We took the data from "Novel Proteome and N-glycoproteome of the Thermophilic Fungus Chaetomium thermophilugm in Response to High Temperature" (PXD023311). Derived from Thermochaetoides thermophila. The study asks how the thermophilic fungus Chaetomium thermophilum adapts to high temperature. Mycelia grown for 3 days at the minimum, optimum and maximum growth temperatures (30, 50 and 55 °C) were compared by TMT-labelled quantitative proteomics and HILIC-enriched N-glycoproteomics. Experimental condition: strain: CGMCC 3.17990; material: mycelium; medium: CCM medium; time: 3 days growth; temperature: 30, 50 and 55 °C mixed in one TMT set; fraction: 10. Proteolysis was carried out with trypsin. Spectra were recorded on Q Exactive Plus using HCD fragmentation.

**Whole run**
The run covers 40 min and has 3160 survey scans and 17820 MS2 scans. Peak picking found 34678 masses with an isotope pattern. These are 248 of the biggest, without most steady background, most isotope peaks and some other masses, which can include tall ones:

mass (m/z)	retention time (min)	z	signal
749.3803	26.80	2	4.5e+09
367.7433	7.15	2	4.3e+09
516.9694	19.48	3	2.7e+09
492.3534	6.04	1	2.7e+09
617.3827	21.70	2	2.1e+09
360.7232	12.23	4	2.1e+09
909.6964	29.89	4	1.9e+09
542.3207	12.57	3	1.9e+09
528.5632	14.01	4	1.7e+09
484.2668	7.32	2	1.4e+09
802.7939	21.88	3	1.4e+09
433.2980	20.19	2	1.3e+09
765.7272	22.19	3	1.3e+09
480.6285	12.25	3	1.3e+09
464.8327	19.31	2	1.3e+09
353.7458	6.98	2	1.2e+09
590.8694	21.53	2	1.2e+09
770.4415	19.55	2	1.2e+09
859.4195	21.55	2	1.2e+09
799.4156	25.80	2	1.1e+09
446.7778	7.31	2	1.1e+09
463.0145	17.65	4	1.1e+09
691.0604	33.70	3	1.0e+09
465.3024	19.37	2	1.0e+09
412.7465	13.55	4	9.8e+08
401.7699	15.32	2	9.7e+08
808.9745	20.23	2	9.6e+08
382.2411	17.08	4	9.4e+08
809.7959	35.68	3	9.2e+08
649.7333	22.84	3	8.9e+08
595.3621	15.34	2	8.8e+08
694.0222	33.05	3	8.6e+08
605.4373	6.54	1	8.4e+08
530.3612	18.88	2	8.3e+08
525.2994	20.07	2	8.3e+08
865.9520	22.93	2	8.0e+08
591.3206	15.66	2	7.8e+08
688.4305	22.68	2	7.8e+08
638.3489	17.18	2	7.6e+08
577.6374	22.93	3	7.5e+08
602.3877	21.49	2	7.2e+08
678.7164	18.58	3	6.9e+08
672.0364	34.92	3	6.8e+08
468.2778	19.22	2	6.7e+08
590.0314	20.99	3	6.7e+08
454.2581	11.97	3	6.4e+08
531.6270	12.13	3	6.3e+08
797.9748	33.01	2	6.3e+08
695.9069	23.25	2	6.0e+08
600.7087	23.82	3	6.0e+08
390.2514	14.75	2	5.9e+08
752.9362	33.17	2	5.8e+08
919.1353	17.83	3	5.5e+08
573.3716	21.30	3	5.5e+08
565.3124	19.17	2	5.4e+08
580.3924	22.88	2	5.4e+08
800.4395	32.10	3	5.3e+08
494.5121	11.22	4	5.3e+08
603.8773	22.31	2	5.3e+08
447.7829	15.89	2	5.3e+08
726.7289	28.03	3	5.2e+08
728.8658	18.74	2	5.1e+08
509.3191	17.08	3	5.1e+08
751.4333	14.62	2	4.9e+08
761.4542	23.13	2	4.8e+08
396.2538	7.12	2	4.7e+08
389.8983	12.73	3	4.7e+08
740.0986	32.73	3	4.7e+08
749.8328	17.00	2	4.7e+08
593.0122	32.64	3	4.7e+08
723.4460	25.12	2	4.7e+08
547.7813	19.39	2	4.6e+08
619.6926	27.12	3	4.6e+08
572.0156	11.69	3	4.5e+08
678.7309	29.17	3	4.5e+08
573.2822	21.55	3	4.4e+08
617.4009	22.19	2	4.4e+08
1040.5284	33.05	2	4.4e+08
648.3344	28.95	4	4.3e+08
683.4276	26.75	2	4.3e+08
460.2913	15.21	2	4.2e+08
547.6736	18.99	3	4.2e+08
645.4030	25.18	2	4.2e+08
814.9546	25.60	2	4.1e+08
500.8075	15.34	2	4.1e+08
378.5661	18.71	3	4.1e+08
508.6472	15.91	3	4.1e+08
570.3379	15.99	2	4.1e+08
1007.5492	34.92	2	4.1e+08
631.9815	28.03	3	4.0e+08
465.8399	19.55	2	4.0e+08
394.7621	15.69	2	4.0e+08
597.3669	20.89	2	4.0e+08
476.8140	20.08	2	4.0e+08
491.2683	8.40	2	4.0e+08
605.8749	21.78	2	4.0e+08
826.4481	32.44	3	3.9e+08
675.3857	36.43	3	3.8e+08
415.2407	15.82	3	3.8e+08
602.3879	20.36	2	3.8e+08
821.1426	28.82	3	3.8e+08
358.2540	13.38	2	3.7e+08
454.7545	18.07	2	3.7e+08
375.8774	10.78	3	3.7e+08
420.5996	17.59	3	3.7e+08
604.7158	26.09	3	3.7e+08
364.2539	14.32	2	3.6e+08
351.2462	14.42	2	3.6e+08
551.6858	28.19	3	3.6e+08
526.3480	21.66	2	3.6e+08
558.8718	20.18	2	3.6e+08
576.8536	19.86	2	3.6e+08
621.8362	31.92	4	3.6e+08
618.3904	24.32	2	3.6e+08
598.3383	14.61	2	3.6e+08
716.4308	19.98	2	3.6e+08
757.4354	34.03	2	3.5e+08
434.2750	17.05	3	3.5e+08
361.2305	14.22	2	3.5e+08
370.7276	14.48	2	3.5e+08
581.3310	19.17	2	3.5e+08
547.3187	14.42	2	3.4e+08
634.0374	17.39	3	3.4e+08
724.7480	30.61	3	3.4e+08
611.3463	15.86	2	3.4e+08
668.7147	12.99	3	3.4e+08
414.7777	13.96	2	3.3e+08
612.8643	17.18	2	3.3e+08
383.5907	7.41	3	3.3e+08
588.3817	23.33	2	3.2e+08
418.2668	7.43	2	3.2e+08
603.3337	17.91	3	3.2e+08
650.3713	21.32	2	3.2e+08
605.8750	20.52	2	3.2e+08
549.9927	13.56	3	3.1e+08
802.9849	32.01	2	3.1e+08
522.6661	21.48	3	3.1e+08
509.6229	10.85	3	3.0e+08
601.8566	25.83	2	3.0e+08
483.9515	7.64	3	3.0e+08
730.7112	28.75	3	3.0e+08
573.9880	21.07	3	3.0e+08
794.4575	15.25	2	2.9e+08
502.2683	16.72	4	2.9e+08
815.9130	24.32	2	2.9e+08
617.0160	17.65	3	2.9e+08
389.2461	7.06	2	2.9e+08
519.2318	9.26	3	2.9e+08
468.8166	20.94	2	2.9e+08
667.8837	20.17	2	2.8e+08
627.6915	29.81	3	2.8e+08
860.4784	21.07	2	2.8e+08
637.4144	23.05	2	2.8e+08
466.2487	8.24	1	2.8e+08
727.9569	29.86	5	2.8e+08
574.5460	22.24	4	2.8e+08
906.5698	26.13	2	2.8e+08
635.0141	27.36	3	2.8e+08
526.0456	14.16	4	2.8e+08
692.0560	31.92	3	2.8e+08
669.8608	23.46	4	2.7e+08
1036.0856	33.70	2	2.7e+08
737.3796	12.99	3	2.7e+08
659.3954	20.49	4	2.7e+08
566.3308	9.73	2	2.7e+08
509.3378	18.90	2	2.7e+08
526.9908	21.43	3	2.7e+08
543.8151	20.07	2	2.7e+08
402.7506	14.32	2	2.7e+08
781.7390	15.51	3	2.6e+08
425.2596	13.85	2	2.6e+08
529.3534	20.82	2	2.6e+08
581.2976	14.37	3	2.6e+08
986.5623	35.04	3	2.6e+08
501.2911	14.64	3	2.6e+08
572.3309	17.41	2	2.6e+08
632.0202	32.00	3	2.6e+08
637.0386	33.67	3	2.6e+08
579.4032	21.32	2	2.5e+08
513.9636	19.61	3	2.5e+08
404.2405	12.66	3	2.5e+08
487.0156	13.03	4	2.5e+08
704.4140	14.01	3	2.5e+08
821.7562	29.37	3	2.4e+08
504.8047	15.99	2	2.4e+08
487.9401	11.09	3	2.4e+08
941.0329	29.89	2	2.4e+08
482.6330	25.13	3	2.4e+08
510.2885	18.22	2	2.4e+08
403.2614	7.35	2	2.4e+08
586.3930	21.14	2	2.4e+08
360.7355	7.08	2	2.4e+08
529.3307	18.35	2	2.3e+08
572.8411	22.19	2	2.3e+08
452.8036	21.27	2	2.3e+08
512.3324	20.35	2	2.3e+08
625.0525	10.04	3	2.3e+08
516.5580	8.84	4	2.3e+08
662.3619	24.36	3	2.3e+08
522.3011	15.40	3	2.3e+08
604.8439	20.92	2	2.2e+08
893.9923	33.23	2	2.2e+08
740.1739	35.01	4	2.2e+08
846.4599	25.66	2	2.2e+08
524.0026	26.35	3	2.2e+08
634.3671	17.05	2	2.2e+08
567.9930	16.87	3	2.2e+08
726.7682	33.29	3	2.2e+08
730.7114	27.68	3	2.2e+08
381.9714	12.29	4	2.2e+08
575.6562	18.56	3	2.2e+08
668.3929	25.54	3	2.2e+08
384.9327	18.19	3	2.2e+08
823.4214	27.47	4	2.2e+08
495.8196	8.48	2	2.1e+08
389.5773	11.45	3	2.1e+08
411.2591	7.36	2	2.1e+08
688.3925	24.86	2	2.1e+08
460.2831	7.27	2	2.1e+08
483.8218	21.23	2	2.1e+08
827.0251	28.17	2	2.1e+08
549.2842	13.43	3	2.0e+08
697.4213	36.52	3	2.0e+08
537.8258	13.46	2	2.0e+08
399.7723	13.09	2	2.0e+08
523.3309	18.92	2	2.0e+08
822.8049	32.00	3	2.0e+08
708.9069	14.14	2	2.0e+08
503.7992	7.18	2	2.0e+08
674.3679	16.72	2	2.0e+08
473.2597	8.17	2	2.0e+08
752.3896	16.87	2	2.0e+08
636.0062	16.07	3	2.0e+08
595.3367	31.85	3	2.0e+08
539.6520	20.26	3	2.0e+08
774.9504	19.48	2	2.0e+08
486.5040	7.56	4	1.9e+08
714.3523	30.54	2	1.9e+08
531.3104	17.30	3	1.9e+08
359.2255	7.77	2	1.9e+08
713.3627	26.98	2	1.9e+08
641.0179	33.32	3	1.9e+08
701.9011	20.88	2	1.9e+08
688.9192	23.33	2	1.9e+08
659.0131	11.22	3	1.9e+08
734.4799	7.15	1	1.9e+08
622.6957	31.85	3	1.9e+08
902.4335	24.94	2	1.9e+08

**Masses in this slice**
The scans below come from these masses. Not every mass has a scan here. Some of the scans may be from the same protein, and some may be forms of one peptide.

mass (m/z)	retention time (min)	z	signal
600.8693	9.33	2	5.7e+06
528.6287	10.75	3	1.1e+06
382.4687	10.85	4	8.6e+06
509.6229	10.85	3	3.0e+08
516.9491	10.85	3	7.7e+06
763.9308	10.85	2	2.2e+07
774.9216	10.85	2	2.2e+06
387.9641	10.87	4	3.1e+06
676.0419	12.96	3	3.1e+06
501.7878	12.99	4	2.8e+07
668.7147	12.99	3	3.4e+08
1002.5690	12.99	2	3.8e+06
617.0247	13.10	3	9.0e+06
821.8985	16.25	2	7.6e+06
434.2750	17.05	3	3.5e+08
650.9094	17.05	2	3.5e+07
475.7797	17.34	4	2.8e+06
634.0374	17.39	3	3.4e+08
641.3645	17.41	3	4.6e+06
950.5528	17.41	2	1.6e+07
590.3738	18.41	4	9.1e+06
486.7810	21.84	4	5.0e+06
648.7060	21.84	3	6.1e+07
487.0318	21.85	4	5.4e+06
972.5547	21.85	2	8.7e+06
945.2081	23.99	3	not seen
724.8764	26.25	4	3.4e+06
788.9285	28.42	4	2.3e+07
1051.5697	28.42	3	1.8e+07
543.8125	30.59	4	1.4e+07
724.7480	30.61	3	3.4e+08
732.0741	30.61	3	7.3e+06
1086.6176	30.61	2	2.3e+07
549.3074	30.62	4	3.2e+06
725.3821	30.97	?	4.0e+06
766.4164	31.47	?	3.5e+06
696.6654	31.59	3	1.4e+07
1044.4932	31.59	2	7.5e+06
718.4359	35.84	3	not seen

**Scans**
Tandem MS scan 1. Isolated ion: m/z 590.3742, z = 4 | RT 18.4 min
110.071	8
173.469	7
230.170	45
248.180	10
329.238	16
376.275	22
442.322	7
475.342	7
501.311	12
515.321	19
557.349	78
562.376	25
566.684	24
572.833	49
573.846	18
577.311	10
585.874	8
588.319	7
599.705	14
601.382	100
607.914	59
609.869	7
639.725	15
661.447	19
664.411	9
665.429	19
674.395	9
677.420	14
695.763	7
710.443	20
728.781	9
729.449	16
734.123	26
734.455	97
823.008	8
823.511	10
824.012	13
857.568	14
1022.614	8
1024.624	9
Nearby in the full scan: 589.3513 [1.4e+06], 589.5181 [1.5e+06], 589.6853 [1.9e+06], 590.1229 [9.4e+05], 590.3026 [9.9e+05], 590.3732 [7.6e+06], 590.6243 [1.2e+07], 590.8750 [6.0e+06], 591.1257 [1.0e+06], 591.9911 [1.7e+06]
Proposed sequence: (+229.16)-VIN(+0.98)K(+229.16)DDK(+229.16)PVVSVK(+229.16)
Estimated confidence: 99%
Matched peaks:
230.170 → cleaved tag
329.238 → b1
376.275 → y1
442.322 → b2
475.342 → y2
501.311 → b7+++
515.321 → b5++
557.349 → b3
562.376 → y3
566.684 → b9+++
572.833 → b6++
585.874 → parent-H2O++++
588.319 → internal N(+0.98)K(+229.16)D
599.705 → b10+++
601.382 → y10+++
607.914 → y7++
639.725 → y11+++
661.447 → y4
665.429 → y8++
677.420 → y12+++
857.568 → y6

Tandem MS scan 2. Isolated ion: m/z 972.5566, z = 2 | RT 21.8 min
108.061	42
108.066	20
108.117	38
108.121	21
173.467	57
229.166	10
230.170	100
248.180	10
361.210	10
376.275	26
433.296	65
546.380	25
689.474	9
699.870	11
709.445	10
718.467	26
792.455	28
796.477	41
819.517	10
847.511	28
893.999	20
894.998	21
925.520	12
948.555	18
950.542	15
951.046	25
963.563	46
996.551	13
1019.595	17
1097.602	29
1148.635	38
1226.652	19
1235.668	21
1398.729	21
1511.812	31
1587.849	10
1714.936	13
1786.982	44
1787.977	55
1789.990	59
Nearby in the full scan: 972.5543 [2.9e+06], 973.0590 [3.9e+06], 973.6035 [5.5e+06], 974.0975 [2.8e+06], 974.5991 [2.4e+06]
Proposed sequence: (+229.16)-MK(+229.16)ETAESYLGK(+229.16)
Estimated confidence: 99%
Matched peaks:
230.170 → cleaved tag
361.210 → b1
376.275 → y1
433.296 → y2
546.380 → y3
699.870 → b8++
709.445 → y4
718.467 → b2
792.455 → y10++
796.477 → y5
819.517 → a3
847.511 → b3
925.520 → y6
948.555 → b4
996.551 → y7
1019.595 → b5
1097.602 → y8
1148.635 → b6
1226.652 → y9
1235.668 → b7
1398.729 → b8
1511.812 → b9

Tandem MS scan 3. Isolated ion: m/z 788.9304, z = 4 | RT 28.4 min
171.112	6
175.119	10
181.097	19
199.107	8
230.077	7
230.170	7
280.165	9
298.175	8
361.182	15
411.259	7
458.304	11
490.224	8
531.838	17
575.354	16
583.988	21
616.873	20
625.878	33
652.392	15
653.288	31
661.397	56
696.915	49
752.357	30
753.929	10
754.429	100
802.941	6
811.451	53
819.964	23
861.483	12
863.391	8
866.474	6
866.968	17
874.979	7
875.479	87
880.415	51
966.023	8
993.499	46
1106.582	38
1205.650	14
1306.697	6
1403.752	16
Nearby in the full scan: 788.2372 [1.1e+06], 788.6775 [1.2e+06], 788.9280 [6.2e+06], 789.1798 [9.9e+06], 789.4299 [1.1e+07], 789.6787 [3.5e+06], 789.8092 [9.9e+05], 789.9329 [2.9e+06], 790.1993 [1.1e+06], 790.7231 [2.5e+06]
Proposed sequence: (+229.16)-K(+229.16)SQIFSTAADNQPTVLIQVYEGER
Estimated confidence: 99%
Matched peaks:
171.112 → internal PT-CO
175.119 → y1
181.097 → y3++
199.107 → internal PT
230.077 → internal DN
230.170 → cleaved tag
280.165 → internal PTV-H2O
298.175 → internal PTV
361.182 → y3
411.259 → internal PTVL
458.304 → b4++
490.224 → y4
531.838 → b5++
575.354 → b6++
616.873 → b7-H2O++
625.878 → b7++
652.392 → b8-H2O++
653.288 → y5
661.397 → b8++
696.915 → b9++
752.357 → y6
754.429 → b10++
802.941 → b11-NH3++
811.451 → b11++
863.391 → y7-NH3
866.474 → b12-H2O++
866.968 → b12-NH3++
875.479 → b12++
880.415 → y7
966.023 → b14-NH3++
993.499 → y8
1106.582 → y9
1205.650 → y10
1306.697 → y11
1403.752 → y12

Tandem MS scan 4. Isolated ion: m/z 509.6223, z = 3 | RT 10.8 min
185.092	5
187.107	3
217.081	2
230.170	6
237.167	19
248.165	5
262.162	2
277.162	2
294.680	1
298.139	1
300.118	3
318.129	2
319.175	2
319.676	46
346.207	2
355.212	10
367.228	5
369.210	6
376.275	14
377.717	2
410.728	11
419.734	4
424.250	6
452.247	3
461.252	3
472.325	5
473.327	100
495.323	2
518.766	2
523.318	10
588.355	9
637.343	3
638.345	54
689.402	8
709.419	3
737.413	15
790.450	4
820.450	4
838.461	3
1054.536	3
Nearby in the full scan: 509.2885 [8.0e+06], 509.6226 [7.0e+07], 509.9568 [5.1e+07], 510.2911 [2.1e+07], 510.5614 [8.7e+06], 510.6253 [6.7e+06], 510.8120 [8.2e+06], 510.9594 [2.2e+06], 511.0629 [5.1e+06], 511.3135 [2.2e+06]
Proposed sequence: (+229.16)-HGVDVTTDPK(+229.16)
Estimated confidence: 99%
Matched peaks:
217.081 → internal TD
230.170 → cleaved tag
237.167 → y2++
262.162 → b3++
294.680 → y3++
300.118 → internal TTD-H2O
318.129 → internal TTD
319.676 → b4++
367.228 → b1
369.210 → b5++
376.275 → y1
410.728 → b6-H2O++
419.734 → b6++
424.250 → b2
461.252 → b7-H2O++
473.327 → y2
495.323 → a3
518.766 → b8-H2O++
523.318 → b3
588.355 → y3
638.345 → b4
689.402 → y4
709.419 → a5
737.413 → b5
790.450 → y5
820.450 → b6-H2O
838.461 → b6
1054.536 → b8

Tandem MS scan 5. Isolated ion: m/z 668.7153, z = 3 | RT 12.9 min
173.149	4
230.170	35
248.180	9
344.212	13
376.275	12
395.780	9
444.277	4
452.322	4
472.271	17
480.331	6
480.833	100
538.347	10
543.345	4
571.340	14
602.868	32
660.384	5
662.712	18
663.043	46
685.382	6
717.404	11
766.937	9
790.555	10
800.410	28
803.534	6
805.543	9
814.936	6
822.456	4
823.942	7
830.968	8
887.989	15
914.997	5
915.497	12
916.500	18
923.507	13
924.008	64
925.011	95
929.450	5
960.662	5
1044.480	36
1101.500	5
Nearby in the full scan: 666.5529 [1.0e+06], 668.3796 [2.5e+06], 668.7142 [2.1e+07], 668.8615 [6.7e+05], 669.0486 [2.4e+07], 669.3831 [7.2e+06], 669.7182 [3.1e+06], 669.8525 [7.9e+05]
Proposed sequence: (+229.16)-NQVNDEDGLGK(+229.16)K(+229.16)
Estimated confidence: 99%
Matched peaks:
230.170 → cleaved tag
344.212 → b1
376.275 → y1
395.780 → y3++
444.277 → a2
452.322 → y4++
472.271 → b2
480.833 → y5++
538.347 → y6++
543.345 → a3
571.340 → b3
602.868 → y7++
660.384 → y8++
662.712 → parent-H2O+++
663.043 → parent-NH3+++
685.382 → b4
717.404 → y9++
766.937 → y10++
790.555 → y3
800.410 → b5
814.936 → b11++
822.456 → y11-NH3++
830.968 → y11++
929.450 → b6
960.662 → y5
1044.480 → b7
1101.500 → b8

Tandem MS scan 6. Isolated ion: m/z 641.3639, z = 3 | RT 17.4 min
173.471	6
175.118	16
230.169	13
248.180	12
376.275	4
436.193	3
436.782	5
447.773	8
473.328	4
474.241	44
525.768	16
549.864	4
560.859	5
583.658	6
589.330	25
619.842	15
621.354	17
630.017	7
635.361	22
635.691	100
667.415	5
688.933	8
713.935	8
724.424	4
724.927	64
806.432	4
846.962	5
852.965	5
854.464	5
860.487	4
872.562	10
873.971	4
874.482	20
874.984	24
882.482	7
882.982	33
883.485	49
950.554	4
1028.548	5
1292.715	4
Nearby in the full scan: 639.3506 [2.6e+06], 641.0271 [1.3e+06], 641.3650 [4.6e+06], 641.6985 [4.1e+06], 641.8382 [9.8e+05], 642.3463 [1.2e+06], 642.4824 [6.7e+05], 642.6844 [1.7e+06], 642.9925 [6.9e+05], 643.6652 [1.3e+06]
Proposed sequence: (+229.16)-GK(+229.16)VEILVNDQGNR plus a sodium ion in place of a proton (+21.982 Da), site not determined
Estimated confidence: 25%
Matched peaks:
175.118 → y1
230.169 → cleaved tag
447.773 → b4++
474.241 → y4
560.859 → b6++
635.361 → parent-H2O+++
635.691 → parent-NH3+++
667.415 → b8++
724.927 → b9++
874.482 → b12++
874.984 → b12++ isotope
1028.548 → y9

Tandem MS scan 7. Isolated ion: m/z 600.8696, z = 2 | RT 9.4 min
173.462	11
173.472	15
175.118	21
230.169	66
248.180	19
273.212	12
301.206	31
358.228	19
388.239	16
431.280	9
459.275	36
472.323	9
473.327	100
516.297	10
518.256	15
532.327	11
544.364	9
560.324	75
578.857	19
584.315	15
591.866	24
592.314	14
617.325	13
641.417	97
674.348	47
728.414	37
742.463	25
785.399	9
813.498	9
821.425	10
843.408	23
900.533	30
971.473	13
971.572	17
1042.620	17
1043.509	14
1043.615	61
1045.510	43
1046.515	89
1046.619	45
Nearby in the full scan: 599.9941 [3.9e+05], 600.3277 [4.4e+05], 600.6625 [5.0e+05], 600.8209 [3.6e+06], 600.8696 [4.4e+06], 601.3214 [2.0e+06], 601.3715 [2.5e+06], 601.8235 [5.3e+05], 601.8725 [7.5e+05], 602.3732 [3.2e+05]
Proposed sequence: (+229.16)-ASATPAPK(+229.16)
Estimated confidence: 99%
Matched peaks:
230.169 → cleaved tag
273.212 → a1
301.206 → b1
388.239 → b2
431.280 → a3
459.275 → b3
473.327 → y2
532.327 → a4
544.364 → y3
560.324 → b4
591.866 → parent-H2O++
641.417 → y4
728.414 → b6
742.463 → y5
813.498 → y6
900.533 → y7
Another precursor seems to contribute: (+229.16)-QC(+57.02)VGPPTGR, 2+, precursor 600.82. Ions: y1 175.118, b2 518.256, y6 584.315, b3 617.325, b4 674.348, y8 843.408

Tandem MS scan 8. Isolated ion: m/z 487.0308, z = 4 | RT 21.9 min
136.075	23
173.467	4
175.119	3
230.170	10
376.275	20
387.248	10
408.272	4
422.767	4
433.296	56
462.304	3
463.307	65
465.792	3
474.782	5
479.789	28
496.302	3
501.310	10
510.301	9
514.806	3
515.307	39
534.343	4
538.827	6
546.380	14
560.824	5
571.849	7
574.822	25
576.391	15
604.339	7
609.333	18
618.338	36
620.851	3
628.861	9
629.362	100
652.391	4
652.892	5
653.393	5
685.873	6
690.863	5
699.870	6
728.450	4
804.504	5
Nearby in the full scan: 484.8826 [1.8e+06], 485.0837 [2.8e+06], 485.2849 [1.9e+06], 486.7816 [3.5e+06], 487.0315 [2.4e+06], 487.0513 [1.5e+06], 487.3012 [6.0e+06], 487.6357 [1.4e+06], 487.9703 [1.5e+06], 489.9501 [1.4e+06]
Proposed sequence: (+229.16)-MK(+229.16)ETAESYLGK(+229.16) picked at isotope +1
Estimated confidence: 99%
Matched peaks:
136.075 → Y immonium
230.170 → cleaved tag
376.275 → y1
433.296 → y2
474.782 → b4++
510.301 → b5++
546.380 → y3
574.822 → b6++
609.333 → b7-H2O++
618.338 → b7++
690.863 → b8-H2O++
699.870 → b8++

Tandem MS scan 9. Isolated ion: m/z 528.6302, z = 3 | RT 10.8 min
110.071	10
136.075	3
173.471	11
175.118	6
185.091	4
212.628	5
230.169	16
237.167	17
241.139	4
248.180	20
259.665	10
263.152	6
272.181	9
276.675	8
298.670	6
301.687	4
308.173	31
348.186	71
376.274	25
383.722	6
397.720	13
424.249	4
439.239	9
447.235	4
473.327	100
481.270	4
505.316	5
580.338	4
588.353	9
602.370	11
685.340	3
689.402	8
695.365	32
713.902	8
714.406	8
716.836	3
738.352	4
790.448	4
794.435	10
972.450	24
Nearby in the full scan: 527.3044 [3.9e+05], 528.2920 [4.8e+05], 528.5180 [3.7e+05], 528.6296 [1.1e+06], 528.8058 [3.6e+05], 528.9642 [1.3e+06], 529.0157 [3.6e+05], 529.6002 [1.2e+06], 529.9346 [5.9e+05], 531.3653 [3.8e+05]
Compared with scan 4, this peptide measures about 57.02 Da heavier. Recurring here: that scan's y1, y2, y2++, y3, y4 and y5. Moved by the same mass, divided by the ion's charge: that scan's b1 to 424.249, b2 to 481.270, b3 to 580.338, b4 to 695.365, b4++ to 348.186.
Proposed sequence: (+229.16)-H(+57.02)GVDVTTDPK(+229.16)
Estimated confidence: 90%
Matched peaks:
110.071 → H immonium
212.628 → b1++
230.169 → cleaved tag
237.167 → y2++
241.139 → b2++
348.186 → b4++
376.274 → y1
397.720 → b5++
424.249 → b1
439.239 → b6-H2O++
473.327 → y2
481.270 → b2
580.338 → b3
588.353 → y3
689.402 → y4
695.365 → b4
790.448 → y5
794.435 → b5

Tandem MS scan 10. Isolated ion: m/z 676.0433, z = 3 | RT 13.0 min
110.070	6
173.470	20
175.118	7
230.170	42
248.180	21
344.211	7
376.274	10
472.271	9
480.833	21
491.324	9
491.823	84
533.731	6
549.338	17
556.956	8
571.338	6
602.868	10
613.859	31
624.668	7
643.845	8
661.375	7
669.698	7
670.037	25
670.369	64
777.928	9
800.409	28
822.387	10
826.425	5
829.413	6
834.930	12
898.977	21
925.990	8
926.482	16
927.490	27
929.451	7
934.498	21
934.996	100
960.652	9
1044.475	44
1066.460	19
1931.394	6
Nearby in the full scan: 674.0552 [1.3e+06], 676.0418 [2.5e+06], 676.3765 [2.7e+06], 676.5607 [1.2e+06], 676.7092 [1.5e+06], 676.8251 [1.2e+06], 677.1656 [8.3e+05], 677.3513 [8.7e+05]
Relative to scan 5, this peptide measures about 21.98 Da heavier. The peaks in common include that scan's b1, b2, b3, b5, b6, y1, y5 and y5++. Moved by the same mass, divided by the ion's charge: that scan's b7 to 1066.460, y6++ to 549.338, y7++ to 613.859, y10++ to 777.928.
Proposed sequence: (+229.16)-NQVNDEDGLGK(+229.16)K(+229.16) plus a sodium ion in place of a proton (+21.982 Da), site not determined
Estimated confidence: 90%
Matched peaks:
230.170 → cleaved tag
344.211 → b1
376.274 → y1
472.271 → b2
480.833 → y5++
549.338 → y6++
571.338 → b3
613.859 → y7++
670.037 → parent-H2O+++
670.369 → parent-NH3+++
777.928 → y10++
800.409 → b5
929.451 → b6
960.652 → y5
1066.460 → b7

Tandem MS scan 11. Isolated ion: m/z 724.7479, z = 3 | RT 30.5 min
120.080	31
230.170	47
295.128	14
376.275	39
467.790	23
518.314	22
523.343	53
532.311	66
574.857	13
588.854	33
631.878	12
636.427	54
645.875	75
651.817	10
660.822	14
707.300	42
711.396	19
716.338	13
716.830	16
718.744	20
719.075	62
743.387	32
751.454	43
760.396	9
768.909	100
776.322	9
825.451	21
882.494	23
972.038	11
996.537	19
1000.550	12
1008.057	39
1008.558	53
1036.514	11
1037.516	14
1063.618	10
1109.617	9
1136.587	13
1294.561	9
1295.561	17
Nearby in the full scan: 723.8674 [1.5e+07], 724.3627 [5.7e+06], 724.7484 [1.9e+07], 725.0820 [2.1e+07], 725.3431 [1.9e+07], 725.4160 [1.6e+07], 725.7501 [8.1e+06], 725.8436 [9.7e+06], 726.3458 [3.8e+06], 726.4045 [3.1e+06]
Proposed sequence: (+229.16)-AK(+229.16)FEELNMDLFK(+229.16)
Estimated confidence: 99%
Matched peaks:
120.080 → F immonium
230.170 → cleaved tag
376.275 → y1
467.790 → b4++
523.343 → y2
532.311 → b5++
588.854 → b6++
636.427 → y3
645.875 → b7++
711.396 → b8++
718.744 → parent-H2O+++
719.075 → parent-NH3+++
751.454 → y4
760.396 → b9-NH3++
768.909 → b9++
825.451 → b10++
882.494 → y5
996.537 → y6
1063.618 → b5
1109.617 → y7

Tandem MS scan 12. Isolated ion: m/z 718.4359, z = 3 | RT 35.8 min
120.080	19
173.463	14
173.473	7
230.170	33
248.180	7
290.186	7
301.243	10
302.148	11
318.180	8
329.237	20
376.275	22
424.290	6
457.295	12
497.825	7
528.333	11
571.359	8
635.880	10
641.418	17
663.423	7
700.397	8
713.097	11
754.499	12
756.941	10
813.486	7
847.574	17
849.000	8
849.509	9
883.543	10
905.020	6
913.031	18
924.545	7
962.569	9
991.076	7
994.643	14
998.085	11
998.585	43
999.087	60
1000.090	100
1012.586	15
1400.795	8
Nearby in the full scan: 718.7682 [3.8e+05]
Proposed sequence: (+229.16)-VQALIEEFFGGK(+229.16)K(+229.16)
Estimated confidence: 99%
Matched peaks:
120.080 → F immonium
230.170 → cleaved tag
301.243 → a1
329.237 → b1
376.275 → y1
424.290 → y4++
457.295 → b2
497.825 → y5++
528.333 → b3
571.359 → y6++
635.880 → y7++
641.418 → b4
700.397 → y8++
754.499 → b5
756.941 → y9++
813.486 → y10++
847.574 → y4
849.000 → y11++
849.509 → y11++ isotope
883.543 → b6
913.031 → y12++
994.643 → y5
1012.586 → b7

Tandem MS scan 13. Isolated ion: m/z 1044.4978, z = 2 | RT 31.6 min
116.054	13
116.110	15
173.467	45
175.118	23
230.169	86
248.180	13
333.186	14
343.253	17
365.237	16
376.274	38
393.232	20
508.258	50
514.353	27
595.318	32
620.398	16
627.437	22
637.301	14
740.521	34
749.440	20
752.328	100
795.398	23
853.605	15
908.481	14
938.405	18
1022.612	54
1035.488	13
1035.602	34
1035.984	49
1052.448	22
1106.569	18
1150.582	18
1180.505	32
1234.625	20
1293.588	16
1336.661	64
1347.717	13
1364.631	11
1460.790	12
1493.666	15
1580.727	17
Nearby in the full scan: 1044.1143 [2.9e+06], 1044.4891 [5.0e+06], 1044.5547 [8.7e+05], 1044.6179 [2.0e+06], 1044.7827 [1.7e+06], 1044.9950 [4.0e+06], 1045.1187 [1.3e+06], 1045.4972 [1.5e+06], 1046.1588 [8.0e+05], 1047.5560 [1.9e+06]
Proposed sequence: (+229.16)-YDEDWNQIAEYVGTR
Estimated confidence: 99%
Matched peaks:
175.118 → y1
230.169 → cleaved tag
333.186 → y3
365.237 → a1
393.232 → b1
508.258 → b2
595.318 → y5
637.301 → b3
752.328 → b4
795.398 → y7
908.481 → y8
938.405 → b5
1035.488 → parent-H2O++
1035.984 → parent-NH3++
1052.448 → b6
1150.582 → y10
1180.505 → b7
1293.588 → b8
1336.661 → y11
1364.631 → b9
1493.666 → b10
1580.727 → y13

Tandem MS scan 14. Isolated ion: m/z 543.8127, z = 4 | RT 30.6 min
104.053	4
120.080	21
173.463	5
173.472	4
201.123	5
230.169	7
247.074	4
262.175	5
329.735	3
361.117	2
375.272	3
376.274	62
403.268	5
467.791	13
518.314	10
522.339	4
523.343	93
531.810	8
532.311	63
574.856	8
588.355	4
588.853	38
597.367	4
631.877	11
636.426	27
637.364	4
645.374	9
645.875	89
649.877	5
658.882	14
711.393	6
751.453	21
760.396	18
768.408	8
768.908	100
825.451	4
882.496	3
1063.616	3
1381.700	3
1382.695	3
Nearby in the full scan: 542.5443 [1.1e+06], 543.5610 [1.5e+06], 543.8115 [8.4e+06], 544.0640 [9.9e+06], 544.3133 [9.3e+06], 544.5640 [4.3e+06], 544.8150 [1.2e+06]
The same neutral mass as scan 11, in a different charge state and at about the same time. Recurring here: scan 11's b8++, b9++, b10++, y1, y2, y3, y4 and y5.
Proposed sequence: (+229.16)-AK(+229.16)FEELNMDLFK(+229.16)
Estimated confidence: 99%
Matched peaks:
104.053 → M immonium
120.080 → F immonium
230.169 → cleaved tag
247.074 → internal MD
262.175 → y2++
329.735 → b2++
361.117 → internal NMD
376.274 → y1
403.268 → b3++
467.791 → b4++
523.343 → y2
532.311 → b5++
588.853 → b6++
636.426 → y3
637.364 → b7-NH3++
645.875 → b7++
711.393 → b8++
751.453 → y4
760.396 → b9-NH3++
768.908 → b9++
825.451 → b10++
882.496 → y5
1063.616 → b5

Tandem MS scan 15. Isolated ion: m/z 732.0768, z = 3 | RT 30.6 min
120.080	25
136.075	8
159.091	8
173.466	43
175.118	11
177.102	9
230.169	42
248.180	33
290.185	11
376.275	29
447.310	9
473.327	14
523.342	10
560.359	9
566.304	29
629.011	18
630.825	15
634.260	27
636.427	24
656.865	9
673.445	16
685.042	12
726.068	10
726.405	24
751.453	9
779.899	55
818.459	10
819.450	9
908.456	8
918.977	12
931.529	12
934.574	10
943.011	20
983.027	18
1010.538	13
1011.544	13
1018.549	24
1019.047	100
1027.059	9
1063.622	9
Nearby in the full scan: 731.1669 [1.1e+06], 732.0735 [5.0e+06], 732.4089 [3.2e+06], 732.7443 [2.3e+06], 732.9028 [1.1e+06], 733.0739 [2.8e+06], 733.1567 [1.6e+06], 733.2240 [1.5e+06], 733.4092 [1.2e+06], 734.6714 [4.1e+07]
Proposed sequence: unidentified

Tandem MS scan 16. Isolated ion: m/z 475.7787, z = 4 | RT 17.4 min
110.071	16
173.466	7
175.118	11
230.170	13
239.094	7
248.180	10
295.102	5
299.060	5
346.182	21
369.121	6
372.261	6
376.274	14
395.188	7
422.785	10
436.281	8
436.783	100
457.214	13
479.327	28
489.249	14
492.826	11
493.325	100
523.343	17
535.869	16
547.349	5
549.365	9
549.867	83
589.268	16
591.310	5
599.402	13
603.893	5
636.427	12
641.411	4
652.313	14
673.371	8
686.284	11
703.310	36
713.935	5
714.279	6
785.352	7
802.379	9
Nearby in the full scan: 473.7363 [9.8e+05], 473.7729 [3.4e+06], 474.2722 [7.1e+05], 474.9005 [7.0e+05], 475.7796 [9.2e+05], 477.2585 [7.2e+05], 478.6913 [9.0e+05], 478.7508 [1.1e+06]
Proposed sequence: (+229.16)-GK(+229.16)VEILVNDQGNR
Estimated confidence: 99%
Matched peaks:
175.118 → y1
230.170 → cleaved tag
346.182 → y3
372.261 → b3++
436.783 → b4++
457.214 → y4-NH3
493.325 → b5++
549.867 → b6++
589.268 → y5
599.402 → b7++
686.284 → y6-NH3
703.310 → y6
713.935 → b9++
785.352 → y7-NH3
802.379 → y7

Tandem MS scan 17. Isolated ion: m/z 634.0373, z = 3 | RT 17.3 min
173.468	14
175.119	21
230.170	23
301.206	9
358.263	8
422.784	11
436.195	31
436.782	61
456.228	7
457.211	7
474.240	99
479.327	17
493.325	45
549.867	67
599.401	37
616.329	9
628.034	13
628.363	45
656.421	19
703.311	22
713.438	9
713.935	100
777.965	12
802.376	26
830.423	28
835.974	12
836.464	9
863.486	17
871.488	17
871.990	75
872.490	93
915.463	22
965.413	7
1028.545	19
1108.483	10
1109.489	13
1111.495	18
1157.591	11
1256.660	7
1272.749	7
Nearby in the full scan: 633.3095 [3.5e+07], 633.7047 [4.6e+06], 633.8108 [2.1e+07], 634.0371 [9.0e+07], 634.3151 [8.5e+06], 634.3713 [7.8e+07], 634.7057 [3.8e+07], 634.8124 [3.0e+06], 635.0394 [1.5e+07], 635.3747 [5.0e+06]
Same neutral mass as scan 16, at another charge and at about the same time. Recurring here: that scan's b4++, b5++, b6++, b7++, b9++, y1, y6 and y7.
Proposed sequence: (+229.16)-GK(+229.16)VEILVNDQGNR
Estimated confidence: 99%
Matched peaks:
175.119 → y1
230.170 → cleaved tag
436.782 → b4++
456.228 → y4-H2O
457.211 → y4-NH3
474.240 → y4
493.325 → b5++
549.867 → b6++
599.401 → b7++
628.034 → parent-H2O+++
628.363 → parent-NH3+++
656.421 → b8++
703.311 → y6
713.935 → b9++
777.965 → b10++
802.376 → y7
915.463 → y8
1028.545 → y9
1157.591 → y10
1256.660 → y11

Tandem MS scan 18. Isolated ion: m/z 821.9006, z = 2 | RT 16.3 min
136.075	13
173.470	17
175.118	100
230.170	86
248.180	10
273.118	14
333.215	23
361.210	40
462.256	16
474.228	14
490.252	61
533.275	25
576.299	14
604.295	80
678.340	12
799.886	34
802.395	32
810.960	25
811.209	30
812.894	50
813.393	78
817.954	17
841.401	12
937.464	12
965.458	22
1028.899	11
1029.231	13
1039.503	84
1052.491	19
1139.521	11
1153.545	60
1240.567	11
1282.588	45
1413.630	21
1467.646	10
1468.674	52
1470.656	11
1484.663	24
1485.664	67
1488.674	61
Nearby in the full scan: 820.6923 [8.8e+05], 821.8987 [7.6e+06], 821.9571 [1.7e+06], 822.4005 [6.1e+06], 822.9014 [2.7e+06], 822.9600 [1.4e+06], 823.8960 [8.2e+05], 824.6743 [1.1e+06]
Proposed sequence: (+229.16)-MENPTYSSTLDR
Estimated confidence: 99%
Matched peaks:
136.075 → Y immonium
175.118 → y1
230.170 → cleaved tag
273.118 → y2-NH3
333.215 → a1
361.210 → b1
462.256 → a2
490.252 → b2
576.299 → a3
604.295 → b3
678.340 → y6
802.395 → b5
812.894 → parent-H2O++
813.393 → parent-NH3++
841.401 → y7
937.464 → a6
965.458 → b6
1039.503 → y9
1052.491 → b7
1139.521 → b8
1153.545 → y10
1240.567 → b9
1282.588 → y11
1468.674 → b11

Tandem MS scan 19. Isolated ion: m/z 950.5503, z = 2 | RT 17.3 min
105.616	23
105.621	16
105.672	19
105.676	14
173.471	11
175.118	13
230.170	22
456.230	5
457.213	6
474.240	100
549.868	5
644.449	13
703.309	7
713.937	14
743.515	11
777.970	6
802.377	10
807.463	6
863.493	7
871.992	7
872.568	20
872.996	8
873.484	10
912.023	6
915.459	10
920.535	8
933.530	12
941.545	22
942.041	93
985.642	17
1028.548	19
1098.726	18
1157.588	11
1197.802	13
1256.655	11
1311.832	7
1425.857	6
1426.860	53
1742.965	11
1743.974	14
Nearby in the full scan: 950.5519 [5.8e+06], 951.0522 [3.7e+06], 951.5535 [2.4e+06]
The same neutral mass as scan 16, in a different charge state and at about the same time. Shared peaks include that scan's b6++, b9++, y1, y6 and y7.
Proposed sequence: (+229.16)-GK(+229.16)VEILVNDQGNR
Estimated confidence: 99%
Matched peaks:
175.118 → y1
230.170 → cleaved tag
456.230 → y4-H2O
457.213 → y4-NH3
474.240 → y4
549.868 → b6++
644.449 → b2
703.309 → y6
713.937 → b9++
743.515 → b3
777.970 → b10++
802.377 → y7
807.463 → y12++
863.493 → b12++
872.568 → b4
915.459 → y8
941.545 → parent-H2O++
942.041 → parent-NH3++
985.642 → b5
1028.548 → y9
1098.726 → b6
1157.588 → y10
1197.802 → b7
1256.655 → y11
1311.832 → b8
1426.860 → b9

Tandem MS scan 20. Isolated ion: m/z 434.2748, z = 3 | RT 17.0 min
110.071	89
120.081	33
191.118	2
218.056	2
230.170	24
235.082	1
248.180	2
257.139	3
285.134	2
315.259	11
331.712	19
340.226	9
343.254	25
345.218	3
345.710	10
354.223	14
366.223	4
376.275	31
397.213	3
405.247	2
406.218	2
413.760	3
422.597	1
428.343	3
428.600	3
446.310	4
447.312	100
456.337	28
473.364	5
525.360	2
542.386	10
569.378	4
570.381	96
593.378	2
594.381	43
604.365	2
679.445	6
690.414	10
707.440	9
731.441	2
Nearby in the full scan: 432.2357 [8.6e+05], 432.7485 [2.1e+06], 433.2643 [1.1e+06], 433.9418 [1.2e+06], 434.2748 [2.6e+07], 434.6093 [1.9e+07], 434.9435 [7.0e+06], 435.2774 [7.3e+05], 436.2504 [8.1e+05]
Proposed sequence: (+229.16)-IINHFAK(+229.16)
Estimated confidence: 99%
Matched peaks:
110.071 → H immonium
120.081 → F immonium
230.170 → cleaved tag
257.139 → internal HF-CO
285.134 → internal HF
315.259 → a1
343.254 → b1
345.218 → b4-H2O++
345.710 → b4-NH3++
354.223 → b4++
366.223 → y4++
376.275 → y1
428.343 → a2
428.600 → parent-NH3+++
447.312 → y2
456.337 → b2
542.386 → a3
570.381 → b3
594.381 → y3
679.445 → a4
690.414 → b4-NH3
707.440 → b4
731.441 → y4

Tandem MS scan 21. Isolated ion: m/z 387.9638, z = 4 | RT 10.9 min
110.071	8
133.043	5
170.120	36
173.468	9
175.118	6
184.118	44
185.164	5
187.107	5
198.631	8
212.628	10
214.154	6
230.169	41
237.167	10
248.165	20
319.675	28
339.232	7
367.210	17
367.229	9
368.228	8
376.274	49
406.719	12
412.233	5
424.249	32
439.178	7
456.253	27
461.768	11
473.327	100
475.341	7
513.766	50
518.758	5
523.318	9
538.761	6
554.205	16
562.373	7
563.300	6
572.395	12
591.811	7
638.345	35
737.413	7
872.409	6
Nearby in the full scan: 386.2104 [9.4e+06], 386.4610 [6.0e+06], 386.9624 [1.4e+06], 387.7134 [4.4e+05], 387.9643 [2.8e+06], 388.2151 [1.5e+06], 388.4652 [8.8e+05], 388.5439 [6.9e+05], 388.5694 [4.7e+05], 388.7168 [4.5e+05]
Compared with scan 4, this peptide measures about 21.98 Da heavier. Recurring here: that scan's b2, b3, b4, b4++, b5, y1, y2 and y2++.
Proposed sequence: (+229.16)-HGVDVTTDPK(+229.16) with a sodium ion in place of a proton (+21.982 Da); the site is not settled
Estimated confidence: 90%
Matched peaks:
110.071 → H immonium
184.118 → b1++
212.628 → b2++
230.169 → cleaved tag
237.167 → y2++
319.675 → b4++
339.232 → a1
367.229 → b1
376.274 → y1
406.719 → y5++
424.249 → b2
439.178 → internal VTTD(+21.98)
456.253 → y6++
473.327 → y2
513.766 → y7++
523.318 → b3
538.761 → b8++
563.300 → y8++
591.811 → y9++
638.345 → b4
737.413 → b5

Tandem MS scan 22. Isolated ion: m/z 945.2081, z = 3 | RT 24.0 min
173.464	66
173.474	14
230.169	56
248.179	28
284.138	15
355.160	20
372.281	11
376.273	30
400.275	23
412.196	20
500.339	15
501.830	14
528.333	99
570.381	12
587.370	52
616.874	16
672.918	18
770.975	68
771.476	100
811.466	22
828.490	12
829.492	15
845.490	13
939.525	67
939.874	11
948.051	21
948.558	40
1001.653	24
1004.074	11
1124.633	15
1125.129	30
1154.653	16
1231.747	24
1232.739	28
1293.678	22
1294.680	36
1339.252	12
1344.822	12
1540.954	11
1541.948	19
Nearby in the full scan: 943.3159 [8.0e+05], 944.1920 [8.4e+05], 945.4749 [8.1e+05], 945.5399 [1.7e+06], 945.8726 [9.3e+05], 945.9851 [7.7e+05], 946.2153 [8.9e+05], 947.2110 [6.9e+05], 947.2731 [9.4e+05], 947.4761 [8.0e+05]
Proposed sequence: (+229.16)-GLQPWQPAADPVITEGK(+229.16)PNK(+229.16)
Estimated confidence: 99%
Matched peaks:
230.169 → cleaved tag
284.138 → internal PW
355.160 → internal PAAD
372.281 → a2
376.273 → y1
400.275 → b2
412.196 → internal QPW
500.339 → a3
528.333 → b3
587.370 → y3
672.918 → y8++
770.975 → y10++
771.476 → y10++ isotope
811.466 → b5
828.490 → y11++
939.525 → b6
948.051 → y14++
948.558 → y14++ isotope
1001.653 → y5
1231.747 → y7
1293.678 → b10
1344.822 → y8
1540.954 → y10
1541.948 → y10 isotope

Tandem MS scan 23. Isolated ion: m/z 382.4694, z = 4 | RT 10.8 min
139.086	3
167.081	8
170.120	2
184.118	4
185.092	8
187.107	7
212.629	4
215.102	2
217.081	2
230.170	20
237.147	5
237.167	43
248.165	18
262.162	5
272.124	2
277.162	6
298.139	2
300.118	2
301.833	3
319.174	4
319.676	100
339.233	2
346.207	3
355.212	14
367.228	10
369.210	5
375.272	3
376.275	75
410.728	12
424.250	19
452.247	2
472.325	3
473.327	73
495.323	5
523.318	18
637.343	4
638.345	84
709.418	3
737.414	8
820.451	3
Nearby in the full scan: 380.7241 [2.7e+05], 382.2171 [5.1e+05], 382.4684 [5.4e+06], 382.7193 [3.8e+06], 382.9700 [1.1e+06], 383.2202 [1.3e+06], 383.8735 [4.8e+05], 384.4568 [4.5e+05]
The same neutral mass as scan 4, at another charge and at about the same time. The peaks in common include that scan's b3++, b4, b4++, b5, b5++, y1, y2 and y2++.
Proposed sequence: (+229.16)-HGVDVTTDPK(+229.16)
Estimated confidence: 99%
Matched peaks:
184.118 → b1++
187.107 → internal VD-CO
212.629 → b2++
215.102 → internal VD
217.081 → internal TD
230.170 → cleaved tag
237.167 → y2++
262.162 → b3++
272.124 → internal GVD
319.676 → b4++
339.233 → a1
367.228 → b1
369.210 → b5++
376.275 → y1
410.728 → b6-H2O++
424.250 → b2
473.327 → y2
495.323 → a3
523.318 → b3
638.345 → b4
709.418 → a5
737.414 → b5
820.451 → b6-H2O

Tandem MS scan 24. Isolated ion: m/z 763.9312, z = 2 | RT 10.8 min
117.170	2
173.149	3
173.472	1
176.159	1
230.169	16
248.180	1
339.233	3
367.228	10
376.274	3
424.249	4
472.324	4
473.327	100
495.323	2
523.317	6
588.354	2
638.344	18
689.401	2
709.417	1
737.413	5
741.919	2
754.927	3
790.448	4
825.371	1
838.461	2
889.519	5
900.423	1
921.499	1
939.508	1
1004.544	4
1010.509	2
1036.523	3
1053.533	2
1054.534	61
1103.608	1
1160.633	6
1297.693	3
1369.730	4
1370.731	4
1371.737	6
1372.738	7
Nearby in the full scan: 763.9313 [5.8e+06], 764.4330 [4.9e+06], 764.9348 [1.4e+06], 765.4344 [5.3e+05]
Same neutral mass as scan 23, in a different charge state and at about the same time. Shared peaks include that scan's b1, b2, b3, b4, b5, y1 and y2.
Proposed sequence: (+229.16)-HGVDVTTDPK(+229.16)
Estimated confidence: 99%
Matched peaks:
230.169 → cleaved tag
339.233 → a1
367.228 → b1
376.274 → y1
424.249 → b2
473.327 → y2
495.323 → a3
523.317 → b3
588.354 → y3
638.344 → b4
689.401 → y4
709.417 → a5
737.413 → b5
754.927 → parent-H2O++
790.448 → y5
838.461 → b6
889.519 → y6
921.499 → b7-H2O
939.508 → b7
1004.544 → y7
1036.523 → b8-H2O
1054.534 → b8
1103.608 → y8
1160.633 → y9

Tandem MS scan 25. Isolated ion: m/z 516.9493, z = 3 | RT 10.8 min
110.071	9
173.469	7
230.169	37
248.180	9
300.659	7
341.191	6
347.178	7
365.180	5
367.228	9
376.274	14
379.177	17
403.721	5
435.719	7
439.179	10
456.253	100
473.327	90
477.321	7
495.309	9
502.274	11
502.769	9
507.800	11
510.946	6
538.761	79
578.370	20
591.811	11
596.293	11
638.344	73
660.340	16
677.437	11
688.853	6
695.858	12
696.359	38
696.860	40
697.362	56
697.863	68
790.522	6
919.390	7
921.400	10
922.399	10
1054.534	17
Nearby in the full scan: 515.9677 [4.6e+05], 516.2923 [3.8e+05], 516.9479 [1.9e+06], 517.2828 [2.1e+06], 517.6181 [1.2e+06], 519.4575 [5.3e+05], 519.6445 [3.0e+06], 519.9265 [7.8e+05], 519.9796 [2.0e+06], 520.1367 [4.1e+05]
The same neutral mass and time as scan 21, whose b4, b8++, y2, y6++ and y9++ are here too. So it is probably the same peptide, although on its own this scan gives no match.
Proposed sequence: no confident match

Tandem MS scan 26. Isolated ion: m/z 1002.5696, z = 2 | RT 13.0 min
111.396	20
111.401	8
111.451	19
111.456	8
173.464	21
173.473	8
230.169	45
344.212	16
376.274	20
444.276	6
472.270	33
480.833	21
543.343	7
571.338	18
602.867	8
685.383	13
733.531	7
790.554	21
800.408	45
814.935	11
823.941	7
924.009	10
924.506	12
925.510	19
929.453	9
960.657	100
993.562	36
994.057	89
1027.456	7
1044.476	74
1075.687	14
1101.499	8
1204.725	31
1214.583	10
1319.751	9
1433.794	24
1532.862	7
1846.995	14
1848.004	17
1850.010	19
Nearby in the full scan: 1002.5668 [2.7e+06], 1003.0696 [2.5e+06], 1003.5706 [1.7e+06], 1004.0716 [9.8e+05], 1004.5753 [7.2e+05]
Same neutral mass as scan 5, in a different charge state and at about the same time. The peaks in common include that scan's b6, b7, b8, b11++, y1, y3, y5 and y7++.
Proposed sequence: (+229.16)-NQVNDEDGLGK(+229.16)K(+229.16)
Estimated confidence: 99%
Matched peaks:
230.169 → cleaved tag
344.212 → b1
376.274 → y1
444.276 → a2
472.270 → b2
543.343 → a3
571.338 → b3
602.867 → y7++
685.383 → b4
733.531 → y2
790.554 → y3
800.408 → b5
814.935 → b11++
929.453 → b6
960.657 → y5
993.562 → parent-H2O++
994.057 → parent-NH3++
1027.456 → b7-NH3
1044.476 → b7
1075.687 → y6
1101.499 → b8
1204.725 → y7
1214.583 → b9
1319.751 → y8
1433.794 → y9
1532.862 → y10

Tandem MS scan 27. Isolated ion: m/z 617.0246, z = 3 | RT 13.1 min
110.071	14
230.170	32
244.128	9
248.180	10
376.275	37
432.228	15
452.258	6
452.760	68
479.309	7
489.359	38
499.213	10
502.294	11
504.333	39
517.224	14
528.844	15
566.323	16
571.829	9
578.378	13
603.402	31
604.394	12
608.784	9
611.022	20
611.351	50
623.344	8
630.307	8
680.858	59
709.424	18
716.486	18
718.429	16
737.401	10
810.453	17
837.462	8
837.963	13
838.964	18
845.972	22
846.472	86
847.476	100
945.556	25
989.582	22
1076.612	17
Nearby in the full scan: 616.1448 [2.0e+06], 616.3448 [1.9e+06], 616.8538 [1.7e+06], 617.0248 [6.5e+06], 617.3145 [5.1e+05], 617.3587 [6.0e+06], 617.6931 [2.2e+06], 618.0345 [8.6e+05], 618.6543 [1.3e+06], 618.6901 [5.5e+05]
Proposed sequence: (+229.16)-SDK(+229.16)DVQNDIK(+229.16)
Estimated confidence: 99%
Matched peaks:
230.170 → cleaved tag
376.275 → y1
432.228 → b2
452.760 → b4++
489.359 → y2
502.294 → b5++
566.323 → b6++
611.022 → parent-H2O+++
611.351 → parent-NH3+++
623.344 → b7++
680.858 → b8++
709.424 → y8++
718.429 → y4
737.401 → b9++
945.556 → y6

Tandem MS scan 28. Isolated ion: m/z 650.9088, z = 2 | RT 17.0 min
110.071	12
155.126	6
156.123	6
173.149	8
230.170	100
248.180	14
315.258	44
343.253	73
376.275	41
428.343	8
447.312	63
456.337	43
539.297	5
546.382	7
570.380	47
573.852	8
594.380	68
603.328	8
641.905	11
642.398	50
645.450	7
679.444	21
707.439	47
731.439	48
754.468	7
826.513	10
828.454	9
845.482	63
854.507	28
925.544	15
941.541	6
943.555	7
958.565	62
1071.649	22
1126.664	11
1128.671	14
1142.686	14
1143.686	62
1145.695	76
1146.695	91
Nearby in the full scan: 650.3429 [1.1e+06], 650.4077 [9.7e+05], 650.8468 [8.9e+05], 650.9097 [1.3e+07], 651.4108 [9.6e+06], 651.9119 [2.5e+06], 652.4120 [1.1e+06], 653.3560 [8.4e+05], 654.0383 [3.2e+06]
Same neutral mass as scan 20, at another charge and at about the same time. Recurring here: scan 20's b1, b2, b3, b4, y1, y2, y3 and y4.
Proposed sequence: (+229.16)-IINHFAK(+229.16)
Estimated confidence: 99%
Matched peaks:
110.071 → H immonium
230.170 → cleaved tag
315.258 → a1
343.253 → b1
376.275 → y1
428.343 → a2
447.312 → y2
456.337 → b2
570.380 → b3
594.380 → y3
641.905 → parent-H2O++
642.398 → parent-NH3++
679.444 → a4
707.439 → b4
731.439 → y4
826.513 → a5
828.454 → y5-NH3
845.482 → y5
854.507 → b5
925.544 → b6
941.541 → y6-NH3
958.565 → y6

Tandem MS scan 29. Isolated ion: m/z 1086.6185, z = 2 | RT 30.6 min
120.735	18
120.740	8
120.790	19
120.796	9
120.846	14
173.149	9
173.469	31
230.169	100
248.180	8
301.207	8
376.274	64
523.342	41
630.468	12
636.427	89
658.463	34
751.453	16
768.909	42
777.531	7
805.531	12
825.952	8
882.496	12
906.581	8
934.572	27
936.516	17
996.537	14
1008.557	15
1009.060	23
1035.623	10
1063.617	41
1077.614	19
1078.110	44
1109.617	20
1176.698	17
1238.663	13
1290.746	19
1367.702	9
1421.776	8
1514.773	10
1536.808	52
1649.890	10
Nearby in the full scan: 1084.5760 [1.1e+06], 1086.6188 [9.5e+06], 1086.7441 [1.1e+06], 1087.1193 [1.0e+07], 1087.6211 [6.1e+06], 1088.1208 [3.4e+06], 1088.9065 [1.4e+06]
Same neutral mass as scan 11, in a different charge state and at about the same time. Recurring here: that scan's b9++, y1, y2, y3, y4, y5, y6 and y7.
Proposed sequence: (+229.16)-AK(+229.16)FEELNMDLFK(+229.16)
Estimated confidence: 99%
Matched peaks:
230.169 → cleaved tag
301.207 → b1
376.274 → y1
523.342 → y2
630.468 → a2
636.427 → y3
658.463 → b2
751.453 → y4
768.909 → b9++
777.531 → a3
805.531 → b3
882.496 → y5
906.581 → a4
934.572 → b4
936.516 → y11++
996.537 → y6
1035.623 → a5
1063.617 → b5
1077.614 → parent-H2O++
1078.110 → parent-NH3++
1109.617 → y7
1176.698 → b6
1238.663 → y8
1290.746 → b7
1367.702 → y9
1421.776 → b8
1514.773 → y10
1536.808 → b9
1649.890 → b10

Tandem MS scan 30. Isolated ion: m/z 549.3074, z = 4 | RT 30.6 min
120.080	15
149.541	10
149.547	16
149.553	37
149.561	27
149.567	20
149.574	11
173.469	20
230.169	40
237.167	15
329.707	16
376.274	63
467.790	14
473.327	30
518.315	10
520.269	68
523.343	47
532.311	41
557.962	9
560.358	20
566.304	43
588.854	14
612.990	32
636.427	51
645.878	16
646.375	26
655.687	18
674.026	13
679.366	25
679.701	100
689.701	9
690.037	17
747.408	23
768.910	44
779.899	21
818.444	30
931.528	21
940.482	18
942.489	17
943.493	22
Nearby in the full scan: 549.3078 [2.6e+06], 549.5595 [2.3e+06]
Against scan 29, the neutral mass is about 21.98 Da heavier. Recurring here: that scan's y1, y2 and y3. Shifted by that mass, divided by the ion's charge: scan 29's b9++ to 779.899.
Proposed sequence: (+229.16)-AK(+229.16)FEELNMDLFK(+229.16) + a sodium ion in place of a proton (+21.982 Da) (site open)
Estimated confidence: 90%
Matched peaks:
120.080 → F immonium
230.169 → cleaved tag
376.274 → y1
467.790 → b4++
523.343 → y2
532.311 → b5++
566.304 → y7++
588.854 → b6++
636.427 → y3
645.878 → b7++
779.899 → b9++

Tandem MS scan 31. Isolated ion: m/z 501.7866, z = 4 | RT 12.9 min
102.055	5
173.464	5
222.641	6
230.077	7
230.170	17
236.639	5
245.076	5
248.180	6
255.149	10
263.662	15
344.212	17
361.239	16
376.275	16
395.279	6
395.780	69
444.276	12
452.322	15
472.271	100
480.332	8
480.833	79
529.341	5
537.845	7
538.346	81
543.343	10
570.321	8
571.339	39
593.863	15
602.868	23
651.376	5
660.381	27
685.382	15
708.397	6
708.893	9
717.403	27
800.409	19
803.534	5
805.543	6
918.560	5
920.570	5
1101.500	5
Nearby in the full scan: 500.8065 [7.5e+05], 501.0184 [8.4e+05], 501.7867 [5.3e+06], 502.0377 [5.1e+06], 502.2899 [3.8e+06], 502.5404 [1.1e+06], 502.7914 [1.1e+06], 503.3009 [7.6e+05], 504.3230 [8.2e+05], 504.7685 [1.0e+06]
The same neutral mass as scan 5, at another charge and at about the same time. Recurring here: scan 5's y1, y3++, y4++, y5++, y6++, y7++, y8++ and y9++.
Proposed sequence: (+229.16)-NQVNDEDGLGK(+229.16)K(+229.16)
Estimated confidence: 99%
Matched peaks:
102.055 → E immonium
230.077 → internal ND
230.170 → cleaved tag
245.076 → internal DE
344.212 → b1
376.275 → y1
395.780 → y3++
444.276 → a2
452.322 → y4++
472.271 → b2
480.833 → y5++
529.341 → y6-H2O++
538.346 → y6++
543.343 → a3
571.339 → b3
593.863 → y7-H2O++
602.868 → y7++
651.376 → y8-H2O++
660.381 → y8++
685.382 → b4
708.397 → y9-H2O++
708.893 → y9-NH3++
717.403 → y9++
800.409 → b5
1101.500 → b8

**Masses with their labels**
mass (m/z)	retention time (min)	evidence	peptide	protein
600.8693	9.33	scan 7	(+229.16)-ASATPAPK(+229.16)	Uncharacterized protein (G0S647)
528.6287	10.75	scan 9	(+229.16)-H(+57.02)GVDVTTDPK(+229.16)	Endoplasmic reticulum chaperone BiP (G0S916)
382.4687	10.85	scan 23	(+229.16)-HGVDVTTDPK(+229.16)	Endoplasmic reticulum chaperone BiP (G0S916)
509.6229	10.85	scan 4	(+229.16)-HGVDVTTDPK(+229.16)	Endoplasmic reticulum chaperone BiP (G0S916)
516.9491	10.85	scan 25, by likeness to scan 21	(+229.16)-HGVDVTTDPK(+229.16) with a sodium ion in place of a proton (+21.982 Da); the site is not settled	Endoplasmic reticulum chaperone BiP (G0S916)
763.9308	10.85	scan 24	(+229.16)-HGVDVTTDPK(+229.16)	Endoplasmic reticulum chaperone BiP (G0S916)
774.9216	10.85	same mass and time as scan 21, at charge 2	(+229.16)-HGVDVTTDPK(+229.16) and a sodium ion in place of a proton (+21.982 Da), position not fixed by the fragments	Endoplasmic reticulum chaperone BiP (G0S916)
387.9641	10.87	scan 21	(+229.16)-HGVDVTTDPK(+229.16) plus a sodium ion in place of a proton (+21.982 Da), site not determined	Endoplasmic reticulum chaperone BiP (G0S916)
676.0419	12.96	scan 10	(+229.16)-NQVNDEDGLGK(+229.16)K(+229.16) with a sodium ion in place of a proton (+21.982 Da); the site is not settled	Endoplasmic reticulum chaperone BiP (G0S916)
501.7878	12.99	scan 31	(+229.16)-NQVNDEDGLGK(+229.16)K(+229.16)	Endoplasmic reticulum chaperone BiP (G0S916)
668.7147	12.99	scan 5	(+229.16)-NQVNDEDGLGK(+229.16)K(+229.16)	Endoplasmic reticulum chaperone BiP (G0S916)
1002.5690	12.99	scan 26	(+229.16)-NQVNDEDGLGK(+229.16)K(+229.16)	Endoplasmic reticulum chaperone BiP (G0S916)
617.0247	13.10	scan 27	(+229.16)-SDK(+229.16)DVQNDIK(+229.16)	Endoplasmic reticulum chaperone BiP (G0S916)
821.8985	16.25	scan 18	(+229.16)-MENPTYSSTLDR	Uncharacterized protein (G0S647)
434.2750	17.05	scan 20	(+229.16)-IINHFAK(+229.16)	Endoplasmic reticulum chaperone BiP (G0S916)
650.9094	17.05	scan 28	(+229.16)-IINHFAK(+229.16)	Endoplasmic reticulum chaperone BiP (G0S916)
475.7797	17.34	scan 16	(+229.16)-GK(+229.16)VEILVNDQGNR	Endoplasmic reticulum chaperone BiP (G0S916)
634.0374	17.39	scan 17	(+229.16)-GK(+229.16)VEILVNDQGNR	Endoplasmic reticulum chaperone BiP (G0S916)
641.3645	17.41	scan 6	(+229.16)-GK(+229.16)VEILVNDQGNR + a sodium ion in place of a proton (+21.982 Da) (site open) (only a guess)	Endoplasmic reticulum chaperone BiP (G0S916), if the peptide is right
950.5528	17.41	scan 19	(+229.16)-GK(+229.16)VEILVNDQGNR	Endoplasmic reticulum chaperone BiP (G0S916)
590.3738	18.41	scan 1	(+229.16)-VIN(+0.98)K(+229.16)DDK(+229.16)PVVSVK(+229.16)	Endoplasmic reticulum chaperone BiP (G0S916)
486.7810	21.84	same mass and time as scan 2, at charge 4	(+229.16)-MK(+229.16)ETAESYLGK(+229.16)	Endoplasmic reticulum chaperone BiP (G0S916)
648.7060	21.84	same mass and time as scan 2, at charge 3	(+229.16)-MK(+229.16)ETAESYLGK(+229.16)	Endoplasmic reticulum chaperone BiP (G0S916)
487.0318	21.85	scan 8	(+229.16)-MK(+229.16)ETAESYLGK(+229.16) picked at isotope +1	Endoplasmic reticulum chaperone BiP (G0S916)
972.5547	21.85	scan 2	(+229.16)-MK(+229.16)ETAESYLGK(+229.16)	Endoplasmic reticulum chaperone BiP (G0S916)
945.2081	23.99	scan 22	(+229.16)-GLQPWQPAADPVITEGK(+229.16)PNK(+229.16)	Uncharacterized protein (G0S647)
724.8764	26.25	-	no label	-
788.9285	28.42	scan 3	(+229.16)-K(+229.16)SQIFSTAADNQPTVLIQVYEGER	Endoplasmic reticulum chaperone BiP (G0S916)
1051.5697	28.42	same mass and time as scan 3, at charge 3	(+229.16)-K(+229.16)SQIFSTAADNQPTVLIQVYEGER	Endoplasmic reticulum chaperone BiP (G0S916)
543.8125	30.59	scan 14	(+229.16)-AK(+229.16)FEELNMDLFK(+229.16)	Endoplasmic reticulum chaperone BiP (G0S916)
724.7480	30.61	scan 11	(+229.16)-AK(+229.16)FEELNMDLFK(+229.16)	Endoplasmic reticulum chaperone BiP (G0S916)
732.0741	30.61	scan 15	no label	-
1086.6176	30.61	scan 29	(+229.16)-AK(+229.16)FEELNMDLFK(+229.16)	Endoplasmic reticulum chaperone BiP (G0S916)
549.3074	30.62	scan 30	(+229.16)-AK(+229.16)FEELNMDLFK(+229.16), carrying a sodium ion in place of a proton (+21.982 Da) at an undetermined site	Endoplasmic reticulum chaperone BiP (G0S916)
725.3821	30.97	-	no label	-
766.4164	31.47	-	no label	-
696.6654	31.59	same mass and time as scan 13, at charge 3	(+229.16)-YDEDWNQIAEYVGTR	Uncharacterized protein (G0S647)
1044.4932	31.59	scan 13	(+229.16)-YDEDWNQIAEYVGTR	Uncharacterized protein (G0S647)
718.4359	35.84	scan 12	(+229.16)-VQALIEEFFGGK(+229.16)K(+229.16)	Endoplasmic reticulum chaperone BiP (G0S916)

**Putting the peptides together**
- Scans 1, 2, 3, 4, 5, 8, 9, 10, 11, 12, 14, 16, 17, 19, 20, 21, 23, 24, 26, 27, 28, 29, 30 and 31: 10 peptides of Endoplasmic reticulum chaperone BiP (CTHT_0044200, G0S916, Chaetomium thermophilum). These scans cover residues 60-72, 115-124, 130-142, 163-173, 272-278, 284-293, 335-346, 381-393, 457-480 and 584-595 of its 664 residues. Scan 6 may belong here too.
- Scans 7, 13, 18 and 22: 4 peptides of Uncharacterized protein (CTHT_0034160, G0S647, Chaetomium thermophilum). These scans cover residues 233-252, 258-265, 369-380 and 399-413 of its 686 residues.